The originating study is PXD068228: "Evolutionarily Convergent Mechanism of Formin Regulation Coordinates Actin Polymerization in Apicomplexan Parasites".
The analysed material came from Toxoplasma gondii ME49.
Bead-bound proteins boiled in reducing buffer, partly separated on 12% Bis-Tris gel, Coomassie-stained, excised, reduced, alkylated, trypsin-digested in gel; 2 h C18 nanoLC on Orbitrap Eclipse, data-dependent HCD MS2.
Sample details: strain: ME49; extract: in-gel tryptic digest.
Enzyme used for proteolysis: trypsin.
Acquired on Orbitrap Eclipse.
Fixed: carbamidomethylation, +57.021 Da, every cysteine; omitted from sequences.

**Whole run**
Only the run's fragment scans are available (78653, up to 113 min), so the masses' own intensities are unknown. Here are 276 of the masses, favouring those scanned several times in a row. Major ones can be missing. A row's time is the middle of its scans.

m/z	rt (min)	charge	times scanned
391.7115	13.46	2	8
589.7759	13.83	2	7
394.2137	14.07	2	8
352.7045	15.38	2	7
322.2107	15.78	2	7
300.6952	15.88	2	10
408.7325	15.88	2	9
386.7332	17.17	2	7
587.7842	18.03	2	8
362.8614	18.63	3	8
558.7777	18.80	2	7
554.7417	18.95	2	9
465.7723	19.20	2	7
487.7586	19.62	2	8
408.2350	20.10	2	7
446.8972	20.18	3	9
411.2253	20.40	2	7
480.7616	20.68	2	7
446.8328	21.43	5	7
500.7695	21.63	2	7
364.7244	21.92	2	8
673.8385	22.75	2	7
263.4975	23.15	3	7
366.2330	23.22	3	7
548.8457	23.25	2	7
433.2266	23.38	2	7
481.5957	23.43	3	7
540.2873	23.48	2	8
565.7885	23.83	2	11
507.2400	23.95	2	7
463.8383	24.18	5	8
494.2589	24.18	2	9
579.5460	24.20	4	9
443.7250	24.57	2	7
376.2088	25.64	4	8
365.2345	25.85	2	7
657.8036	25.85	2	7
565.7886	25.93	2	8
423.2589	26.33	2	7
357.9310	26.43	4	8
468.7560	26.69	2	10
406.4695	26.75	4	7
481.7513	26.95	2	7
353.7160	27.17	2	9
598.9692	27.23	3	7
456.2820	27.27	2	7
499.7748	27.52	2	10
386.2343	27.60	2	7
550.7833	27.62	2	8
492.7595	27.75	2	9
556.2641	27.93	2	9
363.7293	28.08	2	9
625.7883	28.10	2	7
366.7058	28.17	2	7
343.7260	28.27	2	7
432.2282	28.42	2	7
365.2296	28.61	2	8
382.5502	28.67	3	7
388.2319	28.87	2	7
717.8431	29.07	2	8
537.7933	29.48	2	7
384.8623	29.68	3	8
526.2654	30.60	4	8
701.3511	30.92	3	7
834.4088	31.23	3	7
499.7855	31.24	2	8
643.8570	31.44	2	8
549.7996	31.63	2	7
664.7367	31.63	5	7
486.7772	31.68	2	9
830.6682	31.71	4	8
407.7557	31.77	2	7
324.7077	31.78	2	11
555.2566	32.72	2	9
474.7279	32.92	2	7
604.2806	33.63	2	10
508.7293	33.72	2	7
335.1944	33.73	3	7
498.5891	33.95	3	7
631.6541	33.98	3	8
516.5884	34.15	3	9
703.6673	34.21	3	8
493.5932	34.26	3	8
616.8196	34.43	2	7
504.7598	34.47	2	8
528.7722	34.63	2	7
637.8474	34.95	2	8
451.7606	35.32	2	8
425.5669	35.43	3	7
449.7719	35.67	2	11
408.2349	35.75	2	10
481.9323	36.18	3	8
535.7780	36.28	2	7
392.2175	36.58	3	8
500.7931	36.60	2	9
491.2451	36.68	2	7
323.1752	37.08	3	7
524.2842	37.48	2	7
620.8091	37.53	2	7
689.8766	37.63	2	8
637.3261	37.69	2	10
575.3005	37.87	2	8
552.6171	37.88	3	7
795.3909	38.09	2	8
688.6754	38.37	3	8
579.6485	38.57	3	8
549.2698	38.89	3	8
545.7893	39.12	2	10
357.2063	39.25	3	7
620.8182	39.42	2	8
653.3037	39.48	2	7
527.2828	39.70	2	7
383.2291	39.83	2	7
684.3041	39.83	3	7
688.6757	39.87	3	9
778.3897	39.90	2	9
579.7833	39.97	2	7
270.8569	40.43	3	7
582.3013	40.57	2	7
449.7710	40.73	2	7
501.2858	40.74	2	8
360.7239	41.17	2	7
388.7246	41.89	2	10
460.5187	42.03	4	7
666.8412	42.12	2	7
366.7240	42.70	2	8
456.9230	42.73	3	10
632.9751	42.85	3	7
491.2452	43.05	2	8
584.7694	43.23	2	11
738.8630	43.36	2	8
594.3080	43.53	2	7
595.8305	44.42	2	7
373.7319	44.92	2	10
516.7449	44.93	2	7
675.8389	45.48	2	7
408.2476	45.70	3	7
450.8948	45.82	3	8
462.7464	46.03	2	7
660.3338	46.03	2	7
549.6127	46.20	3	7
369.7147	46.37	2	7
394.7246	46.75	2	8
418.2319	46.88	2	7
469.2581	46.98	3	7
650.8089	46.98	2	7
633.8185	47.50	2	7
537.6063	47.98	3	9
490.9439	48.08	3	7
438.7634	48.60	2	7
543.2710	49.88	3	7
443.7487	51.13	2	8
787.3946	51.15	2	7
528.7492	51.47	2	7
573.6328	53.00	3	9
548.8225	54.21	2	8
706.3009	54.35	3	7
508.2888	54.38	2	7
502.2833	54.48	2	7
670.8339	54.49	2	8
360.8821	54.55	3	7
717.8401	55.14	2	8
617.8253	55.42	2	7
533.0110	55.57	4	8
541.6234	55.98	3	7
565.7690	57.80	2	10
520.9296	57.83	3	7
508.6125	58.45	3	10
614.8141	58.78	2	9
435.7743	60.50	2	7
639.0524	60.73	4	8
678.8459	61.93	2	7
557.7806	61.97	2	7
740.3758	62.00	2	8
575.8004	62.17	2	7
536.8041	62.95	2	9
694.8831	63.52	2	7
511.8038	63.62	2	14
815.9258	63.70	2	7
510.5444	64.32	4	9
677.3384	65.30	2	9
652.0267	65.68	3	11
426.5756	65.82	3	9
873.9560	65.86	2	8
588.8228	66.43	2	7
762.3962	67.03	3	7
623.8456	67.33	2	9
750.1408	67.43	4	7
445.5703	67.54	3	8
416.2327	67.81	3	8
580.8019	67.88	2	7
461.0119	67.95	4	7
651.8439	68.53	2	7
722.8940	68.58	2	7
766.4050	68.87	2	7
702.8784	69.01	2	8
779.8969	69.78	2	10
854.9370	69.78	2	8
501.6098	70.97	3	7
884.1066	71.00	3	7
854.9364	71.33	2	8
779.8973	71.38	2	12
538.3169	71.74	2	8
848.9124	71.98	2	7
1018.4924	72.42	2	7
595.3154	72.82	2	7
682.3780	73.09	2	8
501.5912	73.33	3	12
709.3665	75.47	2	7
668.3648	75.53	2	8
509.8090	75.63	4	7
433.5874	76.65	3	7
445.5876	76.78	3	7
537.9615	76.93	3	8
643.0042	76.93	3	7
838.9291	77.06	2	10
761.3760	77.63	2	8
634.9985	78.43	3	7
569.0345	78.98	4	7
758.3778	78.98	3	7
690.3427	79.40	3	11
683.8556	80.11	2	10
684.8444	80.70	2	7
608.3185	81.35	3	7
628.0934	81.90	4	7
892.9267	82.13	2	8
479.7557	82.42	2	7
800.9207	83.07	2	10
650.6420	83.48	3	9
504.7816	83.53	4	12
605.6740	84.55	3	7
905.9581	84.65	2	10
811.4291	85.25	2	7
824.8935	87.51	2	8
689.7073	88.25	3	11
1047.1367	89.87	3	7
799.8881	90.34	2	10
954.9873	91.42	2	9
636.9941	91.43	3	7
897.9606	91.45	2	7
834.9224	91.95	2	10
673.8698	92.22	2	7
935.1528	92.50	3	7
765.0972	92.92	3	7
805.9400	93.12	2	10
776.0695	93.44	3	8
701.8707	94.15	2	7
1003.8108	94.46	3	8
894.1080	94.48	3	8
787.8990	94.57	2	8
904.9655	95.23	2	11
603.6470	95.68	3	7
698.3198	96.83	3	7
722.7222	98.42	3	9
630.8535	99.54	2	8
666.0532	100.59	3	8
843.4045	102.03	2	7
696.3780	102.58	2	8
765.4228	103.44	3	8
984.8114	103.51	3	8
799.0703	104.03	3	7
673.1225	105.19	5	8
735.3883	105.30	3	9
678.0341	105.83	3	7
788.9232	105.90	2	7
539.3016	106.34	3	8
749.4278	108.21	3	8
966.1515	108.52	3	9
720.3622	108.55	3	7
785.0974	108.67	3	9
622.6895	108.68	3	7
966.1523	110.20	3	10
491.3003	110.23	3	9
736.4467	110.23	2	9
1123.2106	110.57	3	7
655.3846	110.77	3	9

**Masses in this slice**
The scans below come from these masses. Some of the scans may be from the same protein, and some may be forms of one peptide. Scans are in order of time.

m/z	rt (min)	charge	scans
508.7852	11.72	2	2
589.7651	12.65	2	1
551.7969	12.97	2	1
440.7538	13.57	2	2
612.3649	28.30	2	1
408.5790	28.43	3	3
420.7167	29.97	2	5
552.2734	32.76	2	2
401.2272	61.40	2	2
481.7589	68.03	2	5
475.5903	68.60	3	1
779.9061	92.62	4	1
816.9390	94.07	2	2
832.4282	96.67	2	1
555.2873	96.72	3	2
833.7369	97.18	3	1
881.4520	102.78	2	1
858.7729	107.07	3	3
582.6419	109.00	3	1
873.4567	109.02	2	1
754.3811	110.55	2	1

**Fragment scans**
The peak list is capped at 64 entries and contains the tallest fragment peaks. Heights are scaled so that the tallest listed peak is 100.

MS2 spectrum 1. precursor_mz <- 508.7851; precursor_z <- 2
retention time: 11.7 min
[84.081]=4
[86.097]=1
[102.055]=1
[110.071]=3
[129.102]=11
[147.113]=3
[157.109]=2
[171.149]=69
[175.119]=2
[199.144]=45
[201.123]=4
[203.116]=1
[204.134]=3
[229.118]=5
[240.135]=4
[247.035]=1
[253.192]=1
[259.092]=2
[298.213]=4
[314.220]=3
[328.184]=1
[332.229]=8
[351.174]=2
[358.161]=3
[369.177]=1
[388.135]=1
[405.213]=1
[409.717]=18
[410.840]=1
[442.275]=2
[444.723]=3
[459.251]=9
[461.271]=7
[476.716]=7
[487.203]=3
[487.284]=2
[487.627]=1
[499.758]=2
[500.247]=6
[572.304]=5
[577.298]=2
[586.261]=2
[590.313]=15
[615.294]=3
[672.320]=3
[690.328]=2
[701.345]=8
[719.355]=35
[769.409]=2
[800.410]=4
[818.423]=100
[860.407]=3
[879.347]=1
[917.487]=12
Best hit: VVVEEEKGK (near certain)
From: Guanylate-binding protein, N-terminal domain-containing protein (TGME49_304990, A0A125YQM6)
Fragment ions: imm(K-NH3) = 84.081; imm(E) = 102.055; y1-H2O = 129.102; y1 = 147.113; a2 = 171.149; b2 = 199.144; internal VE-CO = 201.123; y2 = 204.134; internal VE = 229.118; internal EE = 259.092; b3 = 298.213; y3-H2O = 314.220; internal VVE = 328.184; y3 = 332.229; y6-H2O²⁺ = 351.174; internal VEE = 358.161; internal EEE = 388.135; y7²⁺ = 409.717; y8²⁺ = 459.251; y4 = 461.271; internal VEEE = 487.203; y5-H2O = 572.304; y5 = 590.313; y6-H2O = 701.345; y6 = 719.355; y7-H2O = 800.410; y7 = 818.423; y8 = 917.487

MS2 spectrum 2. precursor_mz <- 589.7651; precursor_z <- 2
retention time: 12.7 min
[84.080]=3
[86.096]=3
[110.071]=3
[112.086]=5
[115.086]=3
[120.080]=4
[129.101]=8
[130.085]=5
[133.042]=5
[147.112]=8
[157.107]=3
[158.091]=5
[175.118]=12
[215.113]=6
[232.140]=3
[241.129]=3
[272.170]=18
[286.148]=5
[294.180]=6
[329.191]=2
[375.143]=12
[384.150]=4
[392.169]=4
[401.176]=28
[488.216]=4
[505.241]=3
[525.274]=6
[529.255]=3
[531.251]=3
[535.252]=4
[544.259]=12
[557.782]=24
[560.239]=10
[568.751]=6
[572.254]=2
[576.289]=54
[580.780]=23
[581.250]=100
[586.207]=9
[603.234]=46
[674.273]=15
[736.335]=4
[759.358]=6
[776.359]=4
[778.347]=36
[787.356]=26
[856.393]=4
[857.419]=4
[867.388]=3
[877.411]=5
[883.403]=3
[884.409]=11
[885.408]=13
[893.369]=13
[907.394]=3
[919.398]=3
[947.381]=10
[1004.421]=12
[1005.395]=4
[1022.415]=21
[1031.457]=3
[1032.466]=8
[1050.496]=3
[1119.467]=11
Best hit: REDSDALCGR (near certain)
From: Guanylate-binding protein, N-terminal domain-containing protein (TGME49_304990, A0A125YQM6)
Fragment ions: imm(L/I) = 86.096; imm(R-NH3) = 112.086; imm(C(cam)) = 133.042; y1-H2O = 157.107; y1-NH3 = 158.091; y1 = 175.118; y2-NH3 = 215.113; y2 = 232.140; b2 = 286.148; y3-NH3 = 375.143; b3-NH3 = 384.150; y3 = 392.169; b3 = 401.176; y5 = 576.289; precursor-NH3²⁺ = 581.250; b5-NH3 = 586.207; b5 = 603.234; b6 = 674.273; a7 = 759.358; y7 = 778.347; b7 = 787.356; y8 = 893.369; b8 = 947.381; y9-NH3 = 1005.395; y9 = 1022.415

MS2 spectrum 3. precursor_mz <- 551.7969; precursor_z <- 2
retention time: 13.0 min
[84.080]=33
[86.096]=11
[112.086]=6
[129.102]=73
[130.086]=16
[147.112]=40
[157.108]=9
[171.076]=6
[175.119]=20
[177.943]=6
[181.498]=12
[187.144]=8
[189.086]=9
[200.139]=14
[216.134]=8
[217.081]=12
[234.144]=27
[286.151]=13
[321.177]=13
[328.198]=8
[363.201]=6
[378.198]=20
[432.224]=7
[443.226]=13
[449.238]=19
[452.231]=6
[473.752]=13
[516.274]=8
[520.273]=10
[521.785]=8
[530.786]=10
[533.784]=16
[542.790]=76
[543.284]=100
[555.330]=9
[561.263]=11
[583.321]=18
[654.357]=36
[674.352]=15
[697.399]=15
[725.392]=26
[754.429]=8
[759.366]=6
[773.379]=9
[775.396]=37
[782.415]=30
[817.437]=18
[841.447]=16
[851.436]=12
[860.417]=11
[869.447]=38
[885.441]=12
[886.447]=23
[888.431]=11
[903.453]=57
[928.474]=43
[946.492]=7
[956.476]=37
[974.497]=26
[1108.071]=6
Best hit: REPSLAAGSSK (near certain)
From: Guanylate-binding protein, N-terminal domain-containing protein (TGME49_304990, A0A125YQM6)
Fragment ions: imm(K-NH3) = 84.080; imm(L/I) = 86.096; imm(R-NH3) = 112.086; y1-H2O = 129.102; y1-NH3 = 130.086; y1 = 147.112; y2-H2O = 216.134; y2 = 234.144; b2 = 286.151; y3 = 321.177; b7²⁺ = 363.201; y4 = 378.198; y5 = 449.238; b4-H2O = 452.231; y10²⁺ = 473.752; y6 = 520.273; precursor-H2O²⁺ = 542.790; precursor-NH3²⁺ = 543.284; b5 = 583.321; b6 = 654.357; a7 = 697.399; b7 = 725.392; b8 = 782.415; y9 = 817.437; a9 = 841.447; b9-H2O = 851.436; b9 = 869.447; y10-H2O = 928.474; y10 = 946.492; b10 = 956.476

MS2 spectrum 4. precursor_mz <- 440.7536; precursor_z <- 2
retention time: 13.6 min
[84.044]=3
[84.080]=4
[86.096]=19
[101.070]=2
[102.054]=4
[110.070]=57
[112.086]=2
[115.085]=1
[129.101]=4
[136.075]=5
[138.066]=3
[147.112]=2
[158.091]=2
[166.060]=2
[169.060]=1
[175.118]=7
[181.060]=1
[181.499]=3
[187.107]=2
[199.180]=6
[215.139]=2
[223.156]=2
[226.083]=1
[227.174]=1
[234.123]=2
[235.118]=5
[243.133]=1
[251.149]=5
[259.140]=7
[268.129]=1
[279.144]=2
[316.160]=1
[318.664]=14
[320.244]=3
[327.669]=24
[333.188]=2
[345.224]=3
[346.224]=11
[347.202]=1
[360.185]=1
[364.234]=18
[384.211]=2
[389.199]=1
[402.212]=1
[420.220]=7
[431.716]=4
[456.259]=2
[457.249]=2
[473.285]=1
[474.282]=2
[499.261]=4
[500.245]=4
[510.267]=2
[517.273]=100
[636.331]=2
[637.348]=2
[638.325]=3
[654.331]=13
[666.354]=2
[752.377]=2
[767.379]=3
Best hit: LLHPSTGR (near certain)
From: Guanylate-binding protein, N-terminal domain-containing protein (TGME49_304990, A0A125YQM6)
Fragment ions: imm(L/I) = 86.096; imm(H) = 110.070; imm(R-NH3) = 112.086; y1-NH3 = 158.091; y1 = 175.118; a2 = 199.180; internal LH-CO = 223.156; b2 = 227.174; internal HP = 235.118; internal LH = 251.149; y5²⁺ = 259.140; y3-NH3 = 316.160; y6-H2O²⁺ = 318.664; y6²⁺ = 327.669; y3 = 333.188; b3-H2O = 346.224; b3 = 364.234; y7²⁺ = 384.211; y4-H2O = 402.212; y4 = 420.220; y5-H2O = 499.261; y5-NH3 = 500.245; y5 = 517.273; y6 = 654.331

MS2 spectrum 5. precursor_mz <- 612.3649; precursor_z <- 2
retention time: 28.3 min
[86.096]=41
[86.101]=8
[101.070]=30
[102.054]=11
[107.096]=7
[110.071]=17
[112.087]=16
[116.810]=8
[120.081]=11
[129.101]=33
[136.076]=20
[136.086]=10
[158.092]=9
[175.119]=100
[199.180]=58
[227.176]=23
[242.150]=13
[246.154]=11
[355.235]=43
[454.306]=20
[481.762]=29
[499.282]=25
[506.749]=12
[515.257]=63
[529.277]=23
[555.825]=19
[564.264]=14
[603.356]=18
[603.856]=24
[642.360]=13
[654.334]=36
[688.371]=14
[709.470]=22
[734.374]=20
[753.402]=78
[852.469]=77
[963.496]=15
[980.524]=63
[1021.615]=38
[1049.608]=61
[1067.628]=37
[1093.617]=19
Best hit: LLQVVRPNER (near certain)
From: Guanylate-binding protein, N-terminal domain-containing protein (TGME49_304990, A0A125YQM6)
Fragment ions: imm(L/I) = 86.096; imm(Q) = 101.070; imm(E) = 102.054; imm(R-NH3) = 112.087; y1-NH3 = 158.092; y1 = 175.119; a2 = 199.180; b2 = 227.176; internal LQ = 242.150; b3 = 355.235; b4 = 454.306; y8²⁺ = 499.282; y4 = 515.257; y9²⁺ = 555.825; precursor-H2O²⁺ = 603.356; precursor-NH3²⁺ = 603.856; y5-NH3 = 654.334; b6 = 709.470; y6-NH3 = 753.402; y7-NH3 = 852.469; y8-NH3 = 980.524; a9 = 1021.615; b9 = 1049.608; y9-NH3 = 1093.617
Probably co-isolated: RGDVTIEQEAAVSNSEK, charge 3, m/z 611.64; its peaks: b5 = 529.277; y5 = 564.264; b6 = 642.360; y7 = 734.374

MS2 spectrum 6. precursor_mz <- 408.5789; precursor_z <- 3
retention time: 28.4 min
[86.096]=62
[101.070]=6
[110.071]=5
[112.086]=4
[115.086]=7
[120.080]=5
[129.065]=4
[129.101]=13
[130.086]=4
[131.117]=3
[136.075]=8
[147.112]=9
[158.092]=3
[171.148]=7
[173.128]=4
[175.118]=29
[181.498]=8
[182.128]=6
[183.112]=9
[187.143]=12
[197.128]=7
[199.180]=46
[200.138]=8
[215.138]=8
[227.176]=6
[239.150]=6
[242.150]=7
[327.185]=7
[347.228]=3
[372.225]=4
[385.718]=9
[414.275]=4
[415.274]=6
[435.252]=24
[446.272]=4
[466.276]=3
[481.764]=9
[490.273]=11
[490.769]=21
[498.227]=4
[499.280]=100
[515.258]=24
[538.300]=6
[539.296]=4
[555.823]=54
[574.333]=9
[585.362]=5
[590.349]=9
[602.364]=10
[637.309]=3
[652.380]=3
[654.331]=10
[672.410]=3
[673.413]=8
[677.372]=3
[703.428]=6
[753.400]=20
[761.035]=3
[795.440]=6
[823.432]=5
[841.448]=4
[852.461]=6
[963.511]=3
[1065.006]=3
The same neutral mass as scan 5, in a different charge state and at about the same time. Shared peaks include scan 5's b2, y1, y4, y8²⁺ and y9²⁺.
Best hit: LLQVVRPNER (near certain)
From: Guanylate-binding protein, N-terminal domain-containing protein (TGME49_304990, A0A125YQM6)
Fragment ions: imm(L/I) = 86.096; imm(Q) = 101.070; imm(R-NH3) = 112.086; y1-NH3 = 158.092; y1 = 175.118; a2 = 199.180; b2 = 227.176; internal LQ = 242.150; y6²⁺ = 385.718; y7²⁺ = 435.252; y8-H2O²⁺ = 490.273; y8-NH3²⁺ = 490.769; y4-NH3 = 498.227; y8²⁺ = 499.280; y4 = 515.258; y9²⁺ = 555.823; y5-NH3 = 654.331; y6-NH3 = 753.400

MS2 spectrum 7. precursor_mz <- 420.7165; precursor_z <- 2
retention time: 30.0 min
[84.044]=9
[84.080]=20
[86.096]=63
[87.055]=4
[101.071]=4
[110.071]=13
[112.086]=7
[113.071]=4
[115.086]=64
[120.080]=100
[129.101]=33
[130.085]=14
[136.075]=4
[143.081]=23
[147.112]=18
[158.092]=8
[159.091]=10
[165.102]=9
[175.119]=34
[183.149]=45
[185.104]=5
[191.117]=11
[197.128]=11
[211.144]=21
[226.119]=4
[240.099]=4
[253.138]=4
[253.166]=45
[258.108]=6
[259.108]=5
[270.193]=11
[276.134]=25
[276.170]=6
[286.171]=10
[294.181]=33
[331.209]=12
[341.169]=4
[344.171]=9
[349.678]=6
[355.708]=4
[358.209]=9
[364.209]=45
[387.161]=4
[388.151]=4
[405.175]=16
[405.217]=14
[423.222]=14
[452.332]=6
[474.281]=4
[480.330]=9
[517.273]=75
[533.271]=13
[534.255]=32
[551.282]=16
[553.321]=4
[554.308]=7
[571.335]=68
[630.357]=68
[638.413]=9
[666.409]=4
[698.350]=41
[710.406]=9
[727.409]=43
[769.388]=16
Best hit: AAFQEFK (near certain)
From: Guanylate-binding protein, N-terminal domain-containing protein (TGME49_304990, A0A125YQM6)
Fragment ions: imm(E-H2O) = 84.044; imm(K-NH3) = 84.080; imm(Q) = 101.071; a2 = 115.086; imm(F) = 120.080; y1-H2O = 129.101; y1-NH3 = 130.085; b2 = 143.081; y1 = 147.112; y2-H2O = 276.170; y2 = 294.181; y5-NH3²⁺ = 341.169; y5²⁺ = 349.678; internal FQE = 405.175; y3-H2O = 405.217; y3 = 423.222; y4-H2O = 533.271; y4-NH3 = 534.255; y4 = 551.282; y5 = 698.350; y6 = 769.388

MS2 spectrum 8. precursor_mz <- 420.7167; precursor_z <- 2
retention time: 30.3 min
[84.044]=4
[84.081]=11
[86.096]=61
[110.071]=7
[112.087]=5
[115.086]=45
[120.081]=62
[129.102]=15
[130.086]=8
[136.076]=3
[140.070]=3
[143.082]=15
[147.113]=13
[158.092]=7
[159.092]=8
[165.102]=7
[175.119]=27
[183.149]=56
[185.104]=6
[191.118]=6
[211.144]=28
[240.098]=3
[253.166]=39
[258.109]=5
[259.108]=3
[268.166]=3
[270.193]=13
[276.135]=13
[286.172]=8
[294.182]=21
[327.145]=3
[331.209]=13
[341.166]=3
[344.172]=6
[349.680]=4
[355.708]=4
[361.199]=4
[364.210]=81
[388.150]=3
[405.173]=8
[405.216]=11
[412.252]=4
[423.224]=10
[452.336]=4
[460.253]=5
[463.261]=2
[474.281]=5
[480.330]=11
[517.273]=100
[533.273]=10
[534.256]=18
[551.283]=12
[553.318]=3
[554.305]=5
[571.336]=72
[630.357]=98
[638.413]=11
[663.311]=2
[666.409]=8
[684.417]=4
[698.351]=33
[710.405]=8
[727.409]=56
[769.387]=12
The same precursor as scan 7 and at about the same time. Shared peaks include scan 7's b2, y1, y2, y3, y4, y5, y5²⁺ and y6.
Best hit: AAFQEFK (very likely)
From: Guanylate-binding protein, N-terminal domain-containing protein (TGME49_304990, A0A125YQM6)
Fragment ions: imm(E-H2O) = 84.044; imm(K-NH3) = 84.081; a2 = 115.086; imm(F) = 120.081; y1-H2O = 129.102; y1-NH3 = 130.086; b2 = 143.082; y1 = 147.113; y2 = 294.182; y5-NH3²⁺ = 341.166; y5²⁺ = 349.680; y3-H2O = 405.216; y3 = 423.224; y4-H2O = 533.273; y4-NH3 = 534.256; y4 = 551.283; y5 = 698.351; y6 = 769.387

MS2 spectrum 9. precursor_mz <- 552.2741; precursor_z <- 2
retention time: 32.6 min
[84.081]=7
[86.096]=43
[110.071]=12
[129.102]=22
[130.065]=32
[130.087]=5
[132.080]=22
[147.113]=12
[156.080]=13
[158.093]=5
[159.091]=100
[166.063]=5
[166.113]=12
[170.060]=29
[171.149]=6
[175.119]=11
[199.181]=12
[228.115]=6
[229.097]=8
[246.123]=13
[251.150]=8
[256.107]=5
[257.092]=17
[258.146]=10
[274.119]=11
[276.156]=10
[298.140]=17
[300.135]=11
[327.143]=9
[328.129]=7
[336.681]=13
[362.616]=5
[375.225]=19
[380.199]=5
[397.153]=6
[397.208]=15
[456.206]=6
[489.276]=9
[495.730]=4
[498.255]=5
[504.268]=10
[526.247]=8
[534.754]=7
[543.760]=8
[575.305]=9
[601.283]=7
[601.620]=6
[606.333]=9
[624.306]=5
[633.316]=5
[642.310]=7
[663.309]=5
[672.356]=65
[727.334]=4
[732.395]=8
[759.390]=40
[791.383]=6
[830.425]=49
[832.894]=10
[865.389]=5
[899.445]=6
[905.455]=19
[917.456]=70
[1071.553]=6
Best hit: WSASPAEVEK (near certain)
From: Guanylate-binding protein, N-terminal domain-containing protein (TGME49_304990, A0A125YQM6)
Fragment ions: imm(K-NH3) = 84.081; y1-H2O = 129.102; y1-NH3 = 130.087; y1 = 147.113; imm(W) = 159.091; a2 = 246.123; b2-H2O = 256.107; y2-H2O = 258.146; b2 = 274.119; y2 = 276.156; internal PAE = 298.140; b3-H2O = 327.143; y6²⁺ = 336.681; y3 = 375.225; y7²⁺ = 380.199; internal PAEV = 397.208; y4 = 504.268; internal PAEVE = 526.247; precursor-NH3²⁺ = 543.760; y5 = 575.305; y6 = 672.356; y7 = 759.390; y8 = 830.425; y9-H2O = 899.445; y9 = 917.456

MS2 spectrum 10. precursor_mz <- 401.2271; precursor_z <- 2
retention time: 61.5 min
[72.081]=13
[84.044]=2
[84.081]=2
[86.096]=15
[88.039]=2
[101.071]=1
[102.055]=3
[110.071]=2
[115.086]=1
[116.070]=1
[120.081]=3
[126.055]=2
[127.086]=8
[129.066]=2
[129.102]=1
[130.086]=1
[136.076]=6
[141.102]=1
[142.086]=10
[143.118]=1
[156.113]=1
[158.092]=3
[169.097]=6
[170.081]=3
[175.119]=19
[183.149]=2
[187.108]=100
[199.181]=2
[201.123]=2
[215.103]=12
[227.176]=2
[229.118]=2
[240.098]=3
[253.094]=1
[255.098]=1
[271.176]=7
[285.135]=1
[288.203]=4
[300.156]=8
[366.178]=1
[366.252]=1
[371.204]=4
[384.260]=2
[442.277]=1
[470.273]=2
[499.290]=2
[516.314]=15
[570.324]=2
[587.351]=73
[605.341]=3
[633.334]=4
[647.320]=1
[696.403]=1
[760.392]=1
Best hit: DVADLLR (very likely)
From: Guanylate-binding protein, N-terminal domain-containing protein (TGME49_304990, A0A125YQM6)
Fragment ions: imm(V) = 72.081; imm(L/I) = 86.096; a1 = 88.039; y1-NH3 = 158.092; y1 = 175.119; a2 = 187.108; internal LL-CO = 199.181; internal DL-CO = 201.123; b2 = 215.103; internal LL = 227.176; internal DL = 229.118; y2-NH3 = 271.176; y2 = 288.203; internal ADL = 300.156; y3-NH3 = 384.260; y4-NH3 = 499.290; y4 = 516.314; y5-NH3 = 570.324; y5 = 587.351
Probably co-isolated: VRDVYLPLDHFTK, charge 4, m/z 401.47; its peaks: b3 = 371.204; b4 = 470.273; b5 = 633.334; y5 = 647.320

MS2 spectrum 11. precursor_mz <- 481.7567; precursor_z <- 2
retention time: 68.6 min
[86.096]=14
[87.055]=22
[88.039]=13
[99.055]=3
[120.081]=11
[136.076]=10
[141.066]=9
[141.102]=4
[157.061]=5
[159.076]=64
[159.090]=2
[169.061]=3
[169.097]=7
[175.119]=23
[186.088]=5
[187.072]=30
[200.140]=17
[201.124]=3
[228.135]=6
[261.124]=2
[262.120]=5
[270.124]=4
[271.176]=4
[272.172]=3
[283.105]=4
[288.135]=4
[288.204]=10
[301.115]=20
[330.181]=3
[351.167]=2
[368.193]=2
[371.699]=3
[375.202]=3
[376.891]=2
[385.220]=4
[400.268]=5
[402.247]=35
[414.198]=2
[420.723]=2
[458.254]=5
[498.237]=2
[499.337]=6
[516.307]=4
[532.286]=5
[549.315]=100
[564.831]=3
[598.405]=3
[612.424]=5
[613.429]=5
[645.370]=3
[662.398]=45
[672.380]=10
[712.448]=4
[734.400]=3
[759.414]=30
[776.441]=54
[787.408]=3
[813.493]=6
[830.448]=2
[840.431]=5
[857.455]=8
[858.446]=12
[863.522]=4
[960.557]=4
Best hit: DANLFNLR (near certain)
From: Guanylate-binding protein, N-terminal domain-containing protein (TGME49_304990, A0A125YQM6)
Fragment ions: imm(L/I) = 86.096; imm(N) = 87.055; a1 = 88.039; imm(F) = 120.081; a2 = 159.076; b2-H2O = 169.061; y1 = 175.119; internal AN = 186.088; b2 = 187.072; internal NL-CO = 200.140; internal NL = 228.135; internal FN = 262.120; y2-NH3 = 271.176; b3-H2O = 283.105; y2 = 288.204; b3 = 301.115; internal NLF = 375.202; y3-NH3 = 385.220; y3 = 402.247; b4 = 414.198; y4-NH3 = 532.286; y4 = 549.315; y5-NH3 = 645.370; y5 = 662.398; y6-NH3 = 759.414; y6 = 776.441; y7-NH3 = 830.448

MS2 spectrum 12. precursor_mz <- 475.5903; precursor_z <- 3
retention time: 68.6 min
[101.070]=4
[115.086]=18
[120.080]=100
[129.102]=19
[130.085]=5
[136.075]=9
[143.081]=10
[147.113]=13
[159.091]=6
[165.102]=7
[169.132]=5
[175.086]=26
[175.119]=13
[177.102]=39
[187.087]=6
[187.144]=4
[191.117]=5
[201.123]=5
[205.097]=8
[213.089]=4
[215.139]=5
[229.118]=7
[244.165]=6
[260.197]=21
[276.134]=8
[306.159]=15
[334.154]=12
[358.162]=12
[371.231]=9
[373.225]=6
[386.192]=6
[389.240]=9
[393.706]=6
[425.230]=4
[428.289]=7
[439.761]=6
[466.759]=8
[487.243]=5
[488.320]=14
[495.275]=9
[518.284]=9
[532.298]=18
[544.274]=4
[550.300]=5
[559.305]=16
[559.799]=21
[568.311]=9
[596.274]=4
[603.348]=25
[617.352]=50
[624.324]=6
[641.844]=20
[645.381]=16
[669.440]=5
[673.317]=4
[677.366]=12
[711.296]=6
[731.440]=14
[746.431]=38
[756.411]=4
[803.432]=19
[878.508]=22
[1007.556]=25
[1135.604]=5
Relative to scan 8, the neutral mass is about 584.33 Da heavier. Recurring here: scan 8's b2. Shifted by that mass, divided by the ion's charge: scan 8's y1 to 731.440 (y6 here), y2 to 878.508 (y7 here), y3 to 1007.556 (y8 here), y4 to 1135.604 (y9 here), y5²⁺ to 641.844 (y10²⁺ here).
Best hit: AAFQEFKDSLLR (near certain)
From: Guanylate-binding protein, N-terminal domain-containing protein (TGME49_304990, A0A125YQM6)
Fragment ions: imm(Q) = 101.070; a2 = 115.086; imm(F) = 120.080; b2 = 143.081; y1 = 175.119; internal SL = 201.123; internal FQ = 276.134; y7²⁺ = 439.761; y4 = 488.320; y8-H2O²⁺ = 495.275; y9-H2O²⁺ = 559.305; y9-NH3²⁺ = 559.799; y9²⁺ = 568.311; y5 = 603.348; y10²⁺ = 641.844; y11²⁺ = 677.366; y6 = 731.440; y7 = 878.508; y8 = 1007.556; y9 = 1135.604
Probably co-isolated: FWVEELK, charge 2, m/z 475.75; its peaks: y1 = 147.113; y2 = 260.197; b2 = 334.154; y3 = 389.240; y4 = 518.284; y5 = 617.352; y6 = 803.432

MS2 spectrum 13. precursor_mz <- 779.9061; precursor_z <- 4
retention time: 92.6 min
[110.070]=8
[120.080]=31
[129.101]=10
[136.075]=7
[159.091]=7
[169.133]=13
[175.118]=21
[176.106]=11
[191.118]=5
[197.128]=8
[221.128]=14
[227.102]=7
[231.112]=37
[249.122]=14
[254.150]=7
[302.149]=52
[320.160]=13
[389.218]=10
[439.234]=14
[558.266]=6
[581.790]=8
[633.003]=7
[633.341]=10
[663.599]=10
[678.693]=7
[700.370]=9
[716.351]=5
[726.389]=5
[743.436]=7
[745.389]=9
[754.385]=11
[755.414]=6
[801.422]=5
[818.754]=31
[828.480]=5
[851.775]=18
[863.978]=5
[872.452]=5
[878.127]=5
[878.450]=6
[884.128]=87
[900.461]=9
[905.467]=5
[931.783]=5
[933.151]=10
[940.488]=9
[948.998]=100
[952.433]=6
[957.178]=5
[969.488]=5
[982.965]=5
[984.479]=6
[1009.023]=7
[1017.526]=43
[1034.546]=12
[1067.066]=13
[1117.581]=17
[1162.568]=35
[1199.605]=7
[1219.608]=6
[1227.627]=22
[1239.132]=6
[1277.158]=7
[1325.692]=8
Best hit: FTAFPVGYTVHPGTQGLSVWSEPLRVDR (very likely)
From: Guanylate-binding protein, N-terminal domain-containing protein (TGME49_304990, A0A125YQM6)
Fragment ions: imm(H) = 110.070; imm(F) = 120.080; imm(Y) = 136.075; imm(W) = 159.091; internal PV-CO = 169.133; y1 = 175.118; internal PV = 197.128; a2 = 221.128; internal EP = 227.102; b2-H2O = 231.112; b2 = 249.122; internal PVG = 254.150; b3-H2O = 302.149; b3 = 320.160; y3 = 389.218; y17³⁺ = 633.003; y17³⁺ isotope = 633.341; y18³⁺ = 678.693; y20³⁺ = 745.389; y22³⁺ = 818.754; y23³⁺ = 851.775; b17-H2O²⁺ = 878.450; y24³⁺ = 884.128; y16²⁺ = 900.461; y25³⁺ = 933.151; y17-NH3²⁺ = 940.488; y17²⁺ = 948.998; b9 = 984.479; y18-NH3²⁺ = 1009.023; y18²⁺ = 1017.526; y19²⁺ = 1067.066; y20²⁺ = 1117.581; y22²⁺ = 1227.627; y23²⁺ = 1277.158; y24²⁺ = 1325.692

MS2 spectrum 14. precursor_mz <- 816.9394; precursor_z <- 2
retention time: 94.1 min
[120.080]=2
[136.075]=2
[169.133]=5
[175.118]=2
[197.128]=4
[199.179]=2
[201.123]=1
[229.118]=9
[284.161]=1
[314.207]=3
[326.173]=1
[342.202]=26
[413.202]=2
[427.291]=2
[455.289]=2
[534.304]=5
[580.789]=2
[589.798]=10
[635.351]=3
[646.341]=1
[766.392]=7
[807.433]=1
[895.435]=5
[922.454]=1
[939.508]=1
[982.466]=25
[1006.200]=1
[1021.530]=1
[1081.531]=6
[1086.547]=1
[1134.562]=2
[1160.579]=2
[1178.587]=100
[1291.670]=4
Best hit: LDLLPVSEMTPVYR (near certain)
From: Guanylate-binding protein, N-terminal domain-containing protein (TGME49_304990, A0A125YQM6)
Fragment ions: imm(Y) = 136.075; internal PV-CO = 169.133; y1 = 175.118; internal PV = 197.128; a2 = 201.123; b2 = 229.118; internal PVS = 284.161; a3 = 314.207; b3 = 342.202; internal PVSE = 413.202; a4 = 427.291; b4 = 455.289; y4 = 534.304; y10-H2O²⁺ = 580.789; y10²⁺ = 589.798; y5 = 635.351; y11²⁺ = 646.341; y6 = 766.392; y7 = 895.435; y8 = 982.466; y9 = 1081.531; y10-H2O = 1160.579; y10 = 1178.587; y11 = 1291.670

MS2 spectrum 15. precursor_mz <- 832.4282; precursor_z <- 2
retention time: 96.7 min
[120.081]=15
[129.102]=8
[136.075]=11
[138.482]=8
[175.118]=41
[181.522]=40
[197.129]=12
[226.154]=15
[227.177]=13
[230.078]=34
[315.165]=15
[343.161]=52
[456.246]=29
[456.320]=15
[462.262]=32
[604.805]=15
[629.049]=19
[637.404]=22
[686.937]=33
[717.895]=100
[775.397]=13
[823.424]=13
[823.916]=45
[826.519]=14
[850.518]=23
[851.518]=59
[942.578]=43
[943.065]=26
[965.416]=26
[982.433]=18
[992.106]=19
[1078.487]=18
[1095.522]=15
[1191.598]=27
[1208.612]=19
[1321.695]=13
Best hit: NDLLLLFEEDMRR (near certain)
From: Guanylate-binding protein, N-terminal domain-containing protein (TGME49_304990, A0A125YQM6)
Fragment ions: imm(F) = 120.081; y1 = 175.118; internal LL = 227.177; b2 = 230.078; a3 = 315.165; b3 = 343.161; b4 = 456.246; y3 = 462.262; y9²⁺ = 604.805; y11²⁺ = 717.895; y12²⁺ = 775.397; precursor-H2O²⁺ = 823.424; precursor-NH3²⁺ = 823.916; y7-NH3 = 965.416; y7 = 982.433; y8-NH3 = 1078.487; y8 = 1095.522; y9-NH3 = 1191.598; y9 = 1208.612; y10 = 1321.695

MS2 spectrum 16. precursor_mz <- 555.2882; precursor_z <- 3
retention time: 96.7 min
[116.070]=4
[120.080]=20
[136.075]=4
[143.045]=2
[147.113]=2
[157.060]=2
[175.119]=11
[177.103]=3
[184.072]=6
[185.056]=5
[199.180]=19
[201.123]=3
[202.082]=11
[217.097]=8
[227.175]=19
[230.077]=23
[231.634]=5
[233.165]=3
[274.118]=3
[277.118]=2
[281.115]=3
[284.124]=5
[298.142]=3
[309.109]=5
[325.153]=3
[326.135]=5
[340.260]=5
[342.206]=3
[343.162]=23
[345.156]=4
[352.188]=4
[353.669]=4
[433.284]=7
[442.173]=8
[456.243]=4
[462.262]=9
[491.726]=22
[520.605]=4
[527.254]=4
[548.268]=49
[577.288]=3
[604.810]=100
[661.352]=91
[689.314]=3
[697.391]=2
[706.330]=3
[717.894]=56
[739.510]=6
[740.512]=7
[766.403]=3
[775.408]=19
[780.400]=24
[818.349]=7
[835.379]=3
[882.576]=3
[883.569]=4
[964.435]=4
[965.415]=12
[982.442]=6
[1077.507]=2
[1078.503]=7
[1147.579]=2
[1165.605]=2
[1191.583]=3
Same neutral mass as scan 15, in a different charge state and at about the same time. The peaks in common include scan 15's b3, b4, y1, y3, y7, y9²⁺, y11²⁺ and y12²⁺.
Best hit: NDLLLLFEEDMRR (near certain)
From: Guanylate-binding protein, N-terminal domain-containing protein (TGME49_304990, A0A125YQM6)
Fragment ions: imm(F) = 120.080; y1 = 175.119; internal LL-CO = 199.180; a2 = 202.082; internal LL = 227.175; b2 = 230.077; y3²⁺ = 231.634; internal FE = 277.118; b3-H2O = 325.153; b3-NH3 = 326.135; internal LLL = 340.260; internal DLL = 342.206; b3 = 343.162; y5-NH3²⁺ = 345.156; y5²⁺ = 353.669; b4 = 456.243; y3 = 462.262; y7²⁺ = 491.726; y8²⁺ = 548.268; y4 = 577.288; y9²⁺ = 604.810; y10²⁺ = 661.352; y5 = 706.330; y11²⁺ = 717.894; y12-H2O²⁺ = 766.403; y12²⁺ = 775.408; y6-NH3 = 818.349; y6 = 835.379; y7-H2O = 964.435; y7-NH3 = 965.415; y7 = 982.442; y8-H2O = 1077.507; y8-NH3 = 1078.503; y9-NH3 = 1191.583

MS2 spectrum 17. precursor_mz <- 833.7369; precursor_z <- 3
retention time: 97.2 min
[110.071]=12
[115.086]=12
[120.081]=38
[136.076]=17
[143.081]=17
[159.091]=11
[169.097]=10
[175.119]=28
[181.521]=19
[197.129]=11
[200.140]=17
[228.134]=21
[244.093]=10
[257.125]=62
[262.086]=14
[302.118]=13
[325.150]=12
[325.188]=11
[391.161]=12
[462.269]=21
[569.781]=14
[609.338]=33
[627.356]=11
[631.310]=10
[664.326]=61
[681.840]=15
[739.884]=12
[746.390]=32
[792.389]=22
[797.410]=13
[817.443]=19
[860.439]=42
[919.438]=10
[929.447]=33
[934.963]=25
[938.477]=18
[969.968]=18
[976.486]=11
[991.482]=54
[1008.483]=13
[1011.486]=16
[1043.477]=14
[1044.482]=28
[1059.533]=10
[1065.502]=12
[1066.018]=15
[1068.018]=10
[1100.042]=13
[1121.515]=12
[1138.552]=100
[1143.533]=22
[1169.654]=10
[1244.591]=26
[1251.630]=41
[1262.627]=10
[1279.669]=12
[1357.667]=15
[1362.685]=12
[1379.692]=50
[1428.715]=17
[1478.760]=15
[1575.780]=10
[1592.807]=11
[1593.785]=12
Best hit: AANLNM(ox)FENVQIFMNHFSTVR (near certain)
From: Guanylate-binding protein, N-terminal domain-containing protein (TGME49_304990, A0A125YQM6)
Fragment ions: imm(H) = 110.071; a2 = 115.086; imm(F) = 120.081; b2 = 143.081; y1 = 175.119; internal NL-CO = 200.140; internal NL = 228.134; internal EN = 244.093; b3 = 257.125; internal NM(ox) = 262.086; internal FEN = 391.161; y4 = 462.269; y9²⁺ = 569.781; y5 = 609.338; y11-NH3²⁺ = 681.840; y12²⁺ = 739.884; y6 = 746.390; y7 = 860.439; y15²⁺ = 934.963; y16-CH4SO²⁺ = 976.486; y8 = 991.482; y16²⁺ = 1008.483; y17²⁺ = 1065.502; y9-NH3 = 1121.515; y9 = 1138.552; y10 = 1251.630; y11 = 1379.692; y12 = 1478.760; y13-NH3 = 1575.780; y13 = 1592.807

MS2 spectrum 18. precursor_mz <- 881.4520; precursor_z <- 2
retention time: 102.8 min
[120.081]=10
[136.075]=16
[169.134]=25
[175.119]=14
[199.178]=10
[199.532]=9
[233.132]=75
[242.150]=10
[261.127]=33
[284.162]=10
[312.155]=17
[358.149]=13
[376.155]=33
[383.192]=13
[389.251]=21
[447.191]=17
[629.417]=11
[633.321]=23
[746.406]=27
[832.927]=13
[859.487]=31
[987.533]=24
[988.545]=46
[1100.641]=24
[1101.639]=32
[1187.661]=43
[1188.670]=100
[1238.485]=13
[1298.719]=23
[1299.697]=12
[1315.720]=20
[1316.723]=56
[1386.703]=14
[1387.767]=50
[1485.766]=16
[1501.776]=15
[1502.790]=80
Best hit: M(ox)IDAQSLQLLEDLTR (very likely)
From: Guanylate-binding protein, N-terminal domain-containing protein (TGME49_304990, A0A125YQM6)
Fragment ions: y1 = 175.119; a2 = 233.132; internal LQ = 242.150; b2 = 261.127; b3-CH4SO = 312.155; b3 = 376.155; b4-CH4SO = 383.192; y3 = 389.251; b4 = 447.191; y5 = 633.321; y6 = 746.406; y7 = 859.487; y9 = 1100.641; y9 isotope = 1101.639; y10 = 1187.661; y11 = 1315.720; y13 = 1501.776

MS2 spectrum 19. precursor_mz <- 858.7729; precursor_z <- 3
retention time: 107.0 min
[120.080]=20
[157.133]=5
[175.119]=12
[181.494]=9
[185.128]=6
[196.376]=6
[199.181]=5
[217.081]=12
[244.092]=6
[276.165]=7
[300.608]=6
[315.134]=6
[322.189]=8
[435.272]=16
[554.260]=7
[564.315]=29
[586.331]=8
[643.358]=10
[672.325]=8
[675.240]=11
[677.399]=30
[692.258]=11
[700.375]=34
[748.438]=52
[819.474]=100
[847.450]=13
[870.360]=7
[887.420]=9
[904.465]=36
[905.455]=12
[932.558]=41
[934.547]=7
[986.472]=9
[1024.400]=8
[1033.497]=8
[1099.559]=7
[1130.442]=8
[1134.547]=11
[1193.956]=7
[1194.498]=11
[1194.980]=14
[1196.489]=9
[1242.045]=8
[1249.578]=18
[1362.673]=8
Best hit: SEVEQVTNVLLLDTEGFGGPNVTR (near certain)
From: Guanylate-binding protein, N-terminal domain-containing protein (TGME49_304990, A0A125YQM6)
Fragment ions: imm(F) = 120.080; y1 = 175.119; b2 = 217.081; y2 = 276.165; y5 = 586.331; y6 = 643.358; b6 = 672.325; y7 = 700.375; y8 = 847.450; b8 = 887.420; y9 = 904.465; b9 = 986.472; y10 = 1033.497; b10 = 1099.559; y11 = 1134.547; y12 = 1249.578; y13 = 1362.673

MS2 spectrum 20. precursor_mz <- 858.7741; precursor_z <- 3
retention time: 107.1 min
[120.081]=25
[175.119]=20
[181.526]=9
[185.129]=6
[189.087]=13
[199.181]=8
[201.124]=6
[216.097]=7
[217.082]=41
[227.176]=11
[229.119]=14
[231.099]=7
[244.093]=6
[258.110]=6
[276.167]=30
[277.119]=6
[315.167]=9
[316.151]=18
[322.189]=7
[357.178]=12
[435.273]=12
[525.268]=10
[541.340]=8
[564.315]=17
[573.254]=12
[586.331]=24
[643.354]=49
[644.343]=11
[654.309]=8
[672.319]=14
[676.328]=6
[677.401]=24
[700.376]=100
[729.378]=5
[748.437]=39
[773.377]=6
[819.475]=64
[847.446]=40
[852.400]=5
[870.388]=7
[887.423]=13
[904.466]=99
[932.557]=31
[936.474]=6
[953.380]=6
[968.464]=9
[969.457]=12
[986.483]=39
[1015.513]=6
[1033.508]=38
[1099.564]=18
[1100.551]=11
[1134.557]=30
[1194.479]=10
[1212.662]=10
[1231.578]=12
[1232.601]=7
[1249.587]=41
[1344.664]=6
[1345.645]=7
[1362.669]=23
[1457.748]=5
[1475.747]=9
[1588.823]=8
Same precursor as scan 19 and at about the same time. Shared peaks include scan 19's y6, y7, y8, y9, y10, y11, y12 and y13.
Best hit: SEVEQVTNVLLLDTEGFGGPNVTR (near certain)
From: Guanylate-binding protein, N-terminal domain-containing protein (TGME49_304990, A0A125YQM6)
Fragment ions: imm(F) = 120.081; y1 = 175.119; a2 = 189.087; internal LL-CO = 199.181; internal VT = 201.124; internal TN = 216.097; b2 = 217.082; internal LL = 227.176; internal EV = 229.119; internal TE = 231.099; internal EQ = 258.110; y2 = 276.167; internal VTN = 315.167; b3 = 316.151; internal VEQ = 357.178; b5 = 573.254; y5 = 586.331; y6 = 643.354; b6-H2O = 654.309; b6 = 672.319; y7 = 700.376; y14-H2O²⁺ = 729.378; b7 = 773.377; y8 = 847.446; b8-NH3 = 870.388; b8 = 887.423; y9 = 904.466; b9-H2O = 968.464; b9-NH3 = 969.457; b9 = 986.483; y10 = 1033.508; b10 = 1099.564; y11 = 1134.557; b11 = 1212.662; y12-H2O = 1231.578; y12 = 1249.587; y13-H2O = 1344.664; y13-NH3 = 1345.645; y13 = 1362.669; y14-H2O = 1457.748; y14 = 1475.747; y15 = 1588.823

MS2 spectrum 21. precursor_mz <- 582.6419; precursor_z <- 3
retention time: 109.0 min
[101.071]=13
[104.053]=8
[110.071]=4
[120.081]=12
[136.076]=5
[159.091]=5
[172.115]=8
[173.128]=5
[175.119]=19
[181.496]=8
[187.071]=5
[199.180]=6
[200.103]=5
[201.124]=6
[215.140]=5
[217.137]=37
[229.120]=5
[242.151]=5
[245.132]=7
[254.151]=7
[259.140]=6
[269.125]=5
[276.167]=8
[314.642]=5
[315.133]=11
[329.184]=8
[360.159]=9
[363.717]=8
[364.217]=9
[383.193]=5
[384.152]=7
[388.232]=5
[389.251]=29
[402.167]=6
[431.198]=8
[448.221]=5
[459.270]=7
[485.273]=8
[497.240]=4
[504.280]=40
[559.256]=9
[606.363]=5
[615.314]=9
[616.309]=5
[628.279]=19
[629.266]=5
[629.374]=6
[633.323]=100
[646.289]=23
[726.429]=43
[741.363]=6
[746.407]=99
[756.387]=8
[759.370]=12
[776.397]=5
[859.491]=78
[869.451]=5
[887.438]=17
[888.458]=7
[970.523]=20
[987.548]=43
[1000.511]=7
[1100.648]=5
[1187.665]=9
Compared with scan 18, this peptide measures about 15.99 Da lighter. Shared peaks include scan 18's y1, y3, y5, y6, y7 and y10. Moved by the same mass: that scan's b3 to 360.159, b4 to 431.198.
Best hit: MIDAQSLQLLEDLTR (near certain)
From: Guanylate-binding protein, N-terminal domain-containing protein (TGME49_304990, A0A125YQM6)
Fragment ions: imm(Q) = 101.071; imm(M) = 104.053; internal SL-CO = 173.128; y1 = 175.119; internal DA = 187.071; internal AQ = 200.103; internal SL = 201.124; internal LT = 215.140; a2 = 217.137; internal ID = 229.120; internal LQ = 242.151; b2 = 245.132; y2-NH3 = 259.140; y2 = 276.167; internal DAQ = 315.133; internal QSL = 329.184; b3 = 360.159; y3 = 389.251; b4 = 431.198; y8-H2O²⁺ = 485.273; y4 = 504.280; b5 = 559.256; y5-H2O = 615.314; b6-H2O = 628.279; b6-NH3 = 629.266; y5 = 633.323; b6 = 646.289; b7-H2O = 741.363; y6 = 746.407; b7 = 759.370; y7 = 859.491; b8 = 887.438; y8-NH3 = 970.523; y8 = 987.548; b9 = 1000.511; y10 = 1187.665
Probably co-isolated: QSALSFLGTLPGIAGVGR, charge 3, m/z 582.00; its peaks: y4 = 388.232; y5 = 459.270; y7 = 629.374; y8 = 726.429

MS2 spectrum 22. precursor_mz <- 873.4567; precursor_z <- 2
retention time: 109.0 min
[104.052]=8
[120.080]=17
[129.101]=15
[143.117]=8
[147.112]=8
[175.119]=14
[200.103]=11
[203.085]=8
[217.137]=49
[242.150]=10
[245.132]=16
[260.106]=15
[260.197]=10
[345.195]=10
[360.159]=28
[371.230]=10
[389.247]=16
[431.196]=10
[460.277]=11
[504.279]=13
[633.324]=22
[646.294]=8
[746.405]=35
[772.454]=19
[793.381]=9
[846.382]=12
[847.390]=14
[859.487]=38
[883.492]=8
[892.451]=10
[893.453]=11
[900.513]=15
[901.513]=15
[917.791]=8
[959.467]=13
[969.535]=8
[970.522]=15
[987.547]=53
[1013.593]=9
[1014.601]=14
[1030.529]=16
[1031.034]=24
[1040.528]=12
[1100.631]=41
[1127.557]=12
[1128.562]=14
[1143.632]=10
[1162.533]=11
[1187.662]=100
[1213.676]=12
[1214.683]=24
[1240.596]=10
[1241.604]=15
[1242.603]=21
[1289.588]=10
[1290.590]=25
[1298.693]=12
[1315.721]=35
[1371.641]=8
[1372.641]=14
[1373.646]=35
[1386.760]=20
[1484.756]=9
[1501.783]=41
The same neutral mass as scan 21, in a different charge state and at about the same time. Recurring here: scan 21's y1, y3, y4, y5, y6, y7, y8 and y10.
Best hit: MIDAQSLQLLEDLTR (near certain)
From: Guanylate-binding protein, N-terminal domain-containing protein (TGME49_304990, A0A125YQM6)
Fragment ions: imm(M) = 104.052; y1 = 175.119; internal AQ = 200.103; a2 = 217.137; internal LQ = 242.150; b2 = 245.132; b3 = 360.159; y3 = 389.247; b4 = 431.196; y4 = 504.279; y5 = 633.324; y6 = 746.405; y7 = 859.487; y8-H2O = 969.535; y8-NH3 = 970.522; y8 = 987.547; y9 = 1100.631; y10 = 1187.662; y11-NH3 = 1298.693; y11 = 1315.721; y12 = 1386.760; y13-NH3 = 1484.756; y13 = 1501.783

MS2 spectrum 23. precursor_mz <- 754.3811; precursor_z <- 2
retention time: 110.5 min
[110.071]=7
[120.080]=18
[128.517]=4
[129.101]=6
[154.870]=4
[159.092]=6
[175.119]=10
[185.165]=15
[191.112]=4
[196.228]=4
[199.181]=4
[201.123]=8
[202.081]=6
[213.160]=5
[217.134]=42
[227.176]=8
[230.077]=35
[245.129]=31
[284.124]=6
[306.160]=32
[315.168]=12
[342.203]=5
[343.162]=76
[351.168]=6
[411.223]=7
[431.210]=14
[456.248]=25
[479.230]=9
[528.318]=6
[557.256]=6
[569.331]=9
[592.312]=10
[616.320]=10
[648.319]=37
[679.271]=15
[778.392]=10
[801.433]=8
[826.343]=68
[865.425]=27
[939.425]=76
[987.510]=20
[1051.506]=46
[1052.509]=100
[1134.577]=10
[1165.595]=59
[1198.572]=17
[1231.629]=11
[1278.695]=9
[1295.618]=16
Relative to scan 15, this peptide measures about 156.09 Da lighter. Shared peaks include scan 15's b2, b3, b4 and y1. Moved by the same mass: scan 15's y3 to 306.160 (y2 here), y7 to 826.343 (y6 here), y8 to 939.425 (y7 here), y9 to 1052.509 (y8 here), y10 to 1165.595 (y9 here).
Best hit: NDLLLLFEEDMR (near certain)
From: Guanylate-binding protein, N-terminal domain-containing protein (TGME49_304990, A0A125YQM6)
Fragment ions: imm(F) = 120.080; y1 = 175.119; internal LL-CO = 199.181; a2 = 202.081; internal LL = 227.176; b2 = 230.077; y2 = 306.160; a3 = 315.168; internal DLL = 342.203; b3 = 343.162; b4 = 456.248; b5 = 569.331; y5 = 679.271; y6 = 826.343; y7 = 939.425; y8 = 1052.509; y9 = 1165.595

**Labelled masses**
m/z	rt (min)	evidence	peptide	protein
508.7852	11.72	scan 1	VVVEEEKGK	Guanylate-binding protein, N-terminal domain-containing protein (A0A125YQM6)
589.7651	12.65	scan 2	REDSDALCGR	Guanylate-binding protein, N-terminal domain-containing protein (A0A125YQM6)
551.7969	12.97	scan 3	REPSLAAGSSK	Guanylate-binding protein, N-terminal domain-containing protein (A0A125YQM6)
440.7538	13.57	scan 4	LLHPSTGR	Guanylate-binding protein, N-terminal domain-containing protein (A0A125YQM6)
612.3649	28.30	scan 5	LLQVVRPNER	Guanylate-binding protein, N-terminal domain-containing protein (A0A125YQM6)
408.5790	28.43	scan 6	LLQVVRPNER	Guanylate-binding protein, N-terminal domain-containing protein (A0A125YQM6)
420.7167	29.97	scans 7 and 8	AAFQEFK	Guanylate-binding protein, N-terminal domain-containing protein (A0A125YQM6)
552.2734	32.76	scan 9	WSASPAEVEK	Guanylate-binding protein, N-terminal domain-containing protein (A0A125YQM6)
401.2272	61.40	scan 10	DVADLLR	Guanylate-binding protein, N-terminal domain-containing protein (A0A125YQM6)
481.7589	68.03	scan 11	DANLFNLR	Guanylate-binding protein, N-terminal domain-containing protein (A0A125YQM6)
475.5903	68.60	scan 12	AAFQEFKDSLLR	Guanylate-binding protein, N-terminal domain-containing protein (A0A125YQM6)
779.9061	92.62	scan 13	FTAFPVGYTVHPGTQGLSVWSEPLRVDR	Guanylate-binding protein, N-terminal domain-containing protein (A0A125YQM6)
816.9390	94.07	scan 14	LDLLPVSEMTPVYR	Guanylate-binding protein, N-terminal domain-containing protein (A0A125YQM6)
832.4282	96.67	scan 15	NDLLLLFEEDMRR	Guanylate-binding protein, N-terminal domain-containing protein (A0A125YQM6)
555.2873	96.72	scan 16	NDLLLLFEEDMRR	Guanylate-binding protein, N-terminal domain-containing protein (A0A125YQM6)
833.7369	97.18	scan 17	AANLNM(ox)FENVQIFMNHFSTVR	Guanylate-binding protein, N-terminal domain-containing protein (A0A125YQM6)
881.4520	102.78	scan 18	M(ox)IDAQSLQLLEDLTR	Guanylate-binding protein, N-terminal domain-containing protein (A0A125YQM6)
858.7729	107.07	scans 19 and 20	SEVEQVTNVLLLDTEGFGGPNVTR	Guanylate-binding protein, N-terminal domain-containing protein (A0A125YQM6)
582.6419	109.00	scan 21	MIDAQSLQLLEDLTR	Guanylate-binding protein, N-terminal domain-containing protein (A0A125YQM6)
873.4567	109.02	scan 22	MIDAQSLQLLEDLTR	Guanylate-binding protein, N-terminal domain-containing protein (A0A125YQM6)
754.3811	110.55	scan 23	NDLLLLFEEDMR	Guanylate-binding protein, N-terminal domain-containing protein (A0A125YQM6)

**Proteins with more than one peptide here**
- Scans 1, 2, 3, 4, 5, 6, 7, 8, 9, 10, 11, 12, 13, 14, 15, 16, 17, 18, 19, 20, 21, 22 and 23: 17 peptides of Guanylate-binding protein, N-terminal domain-containing protein (TGME49_304990, A0A125YQM6). These scans cover residues 154-163, 238-265, 270-278, 287-310, 334-356, 375-385, 454-463, 515-540, 552-559, 579-588, 629-635, 640-660 and 666-678 of its 1281 residues.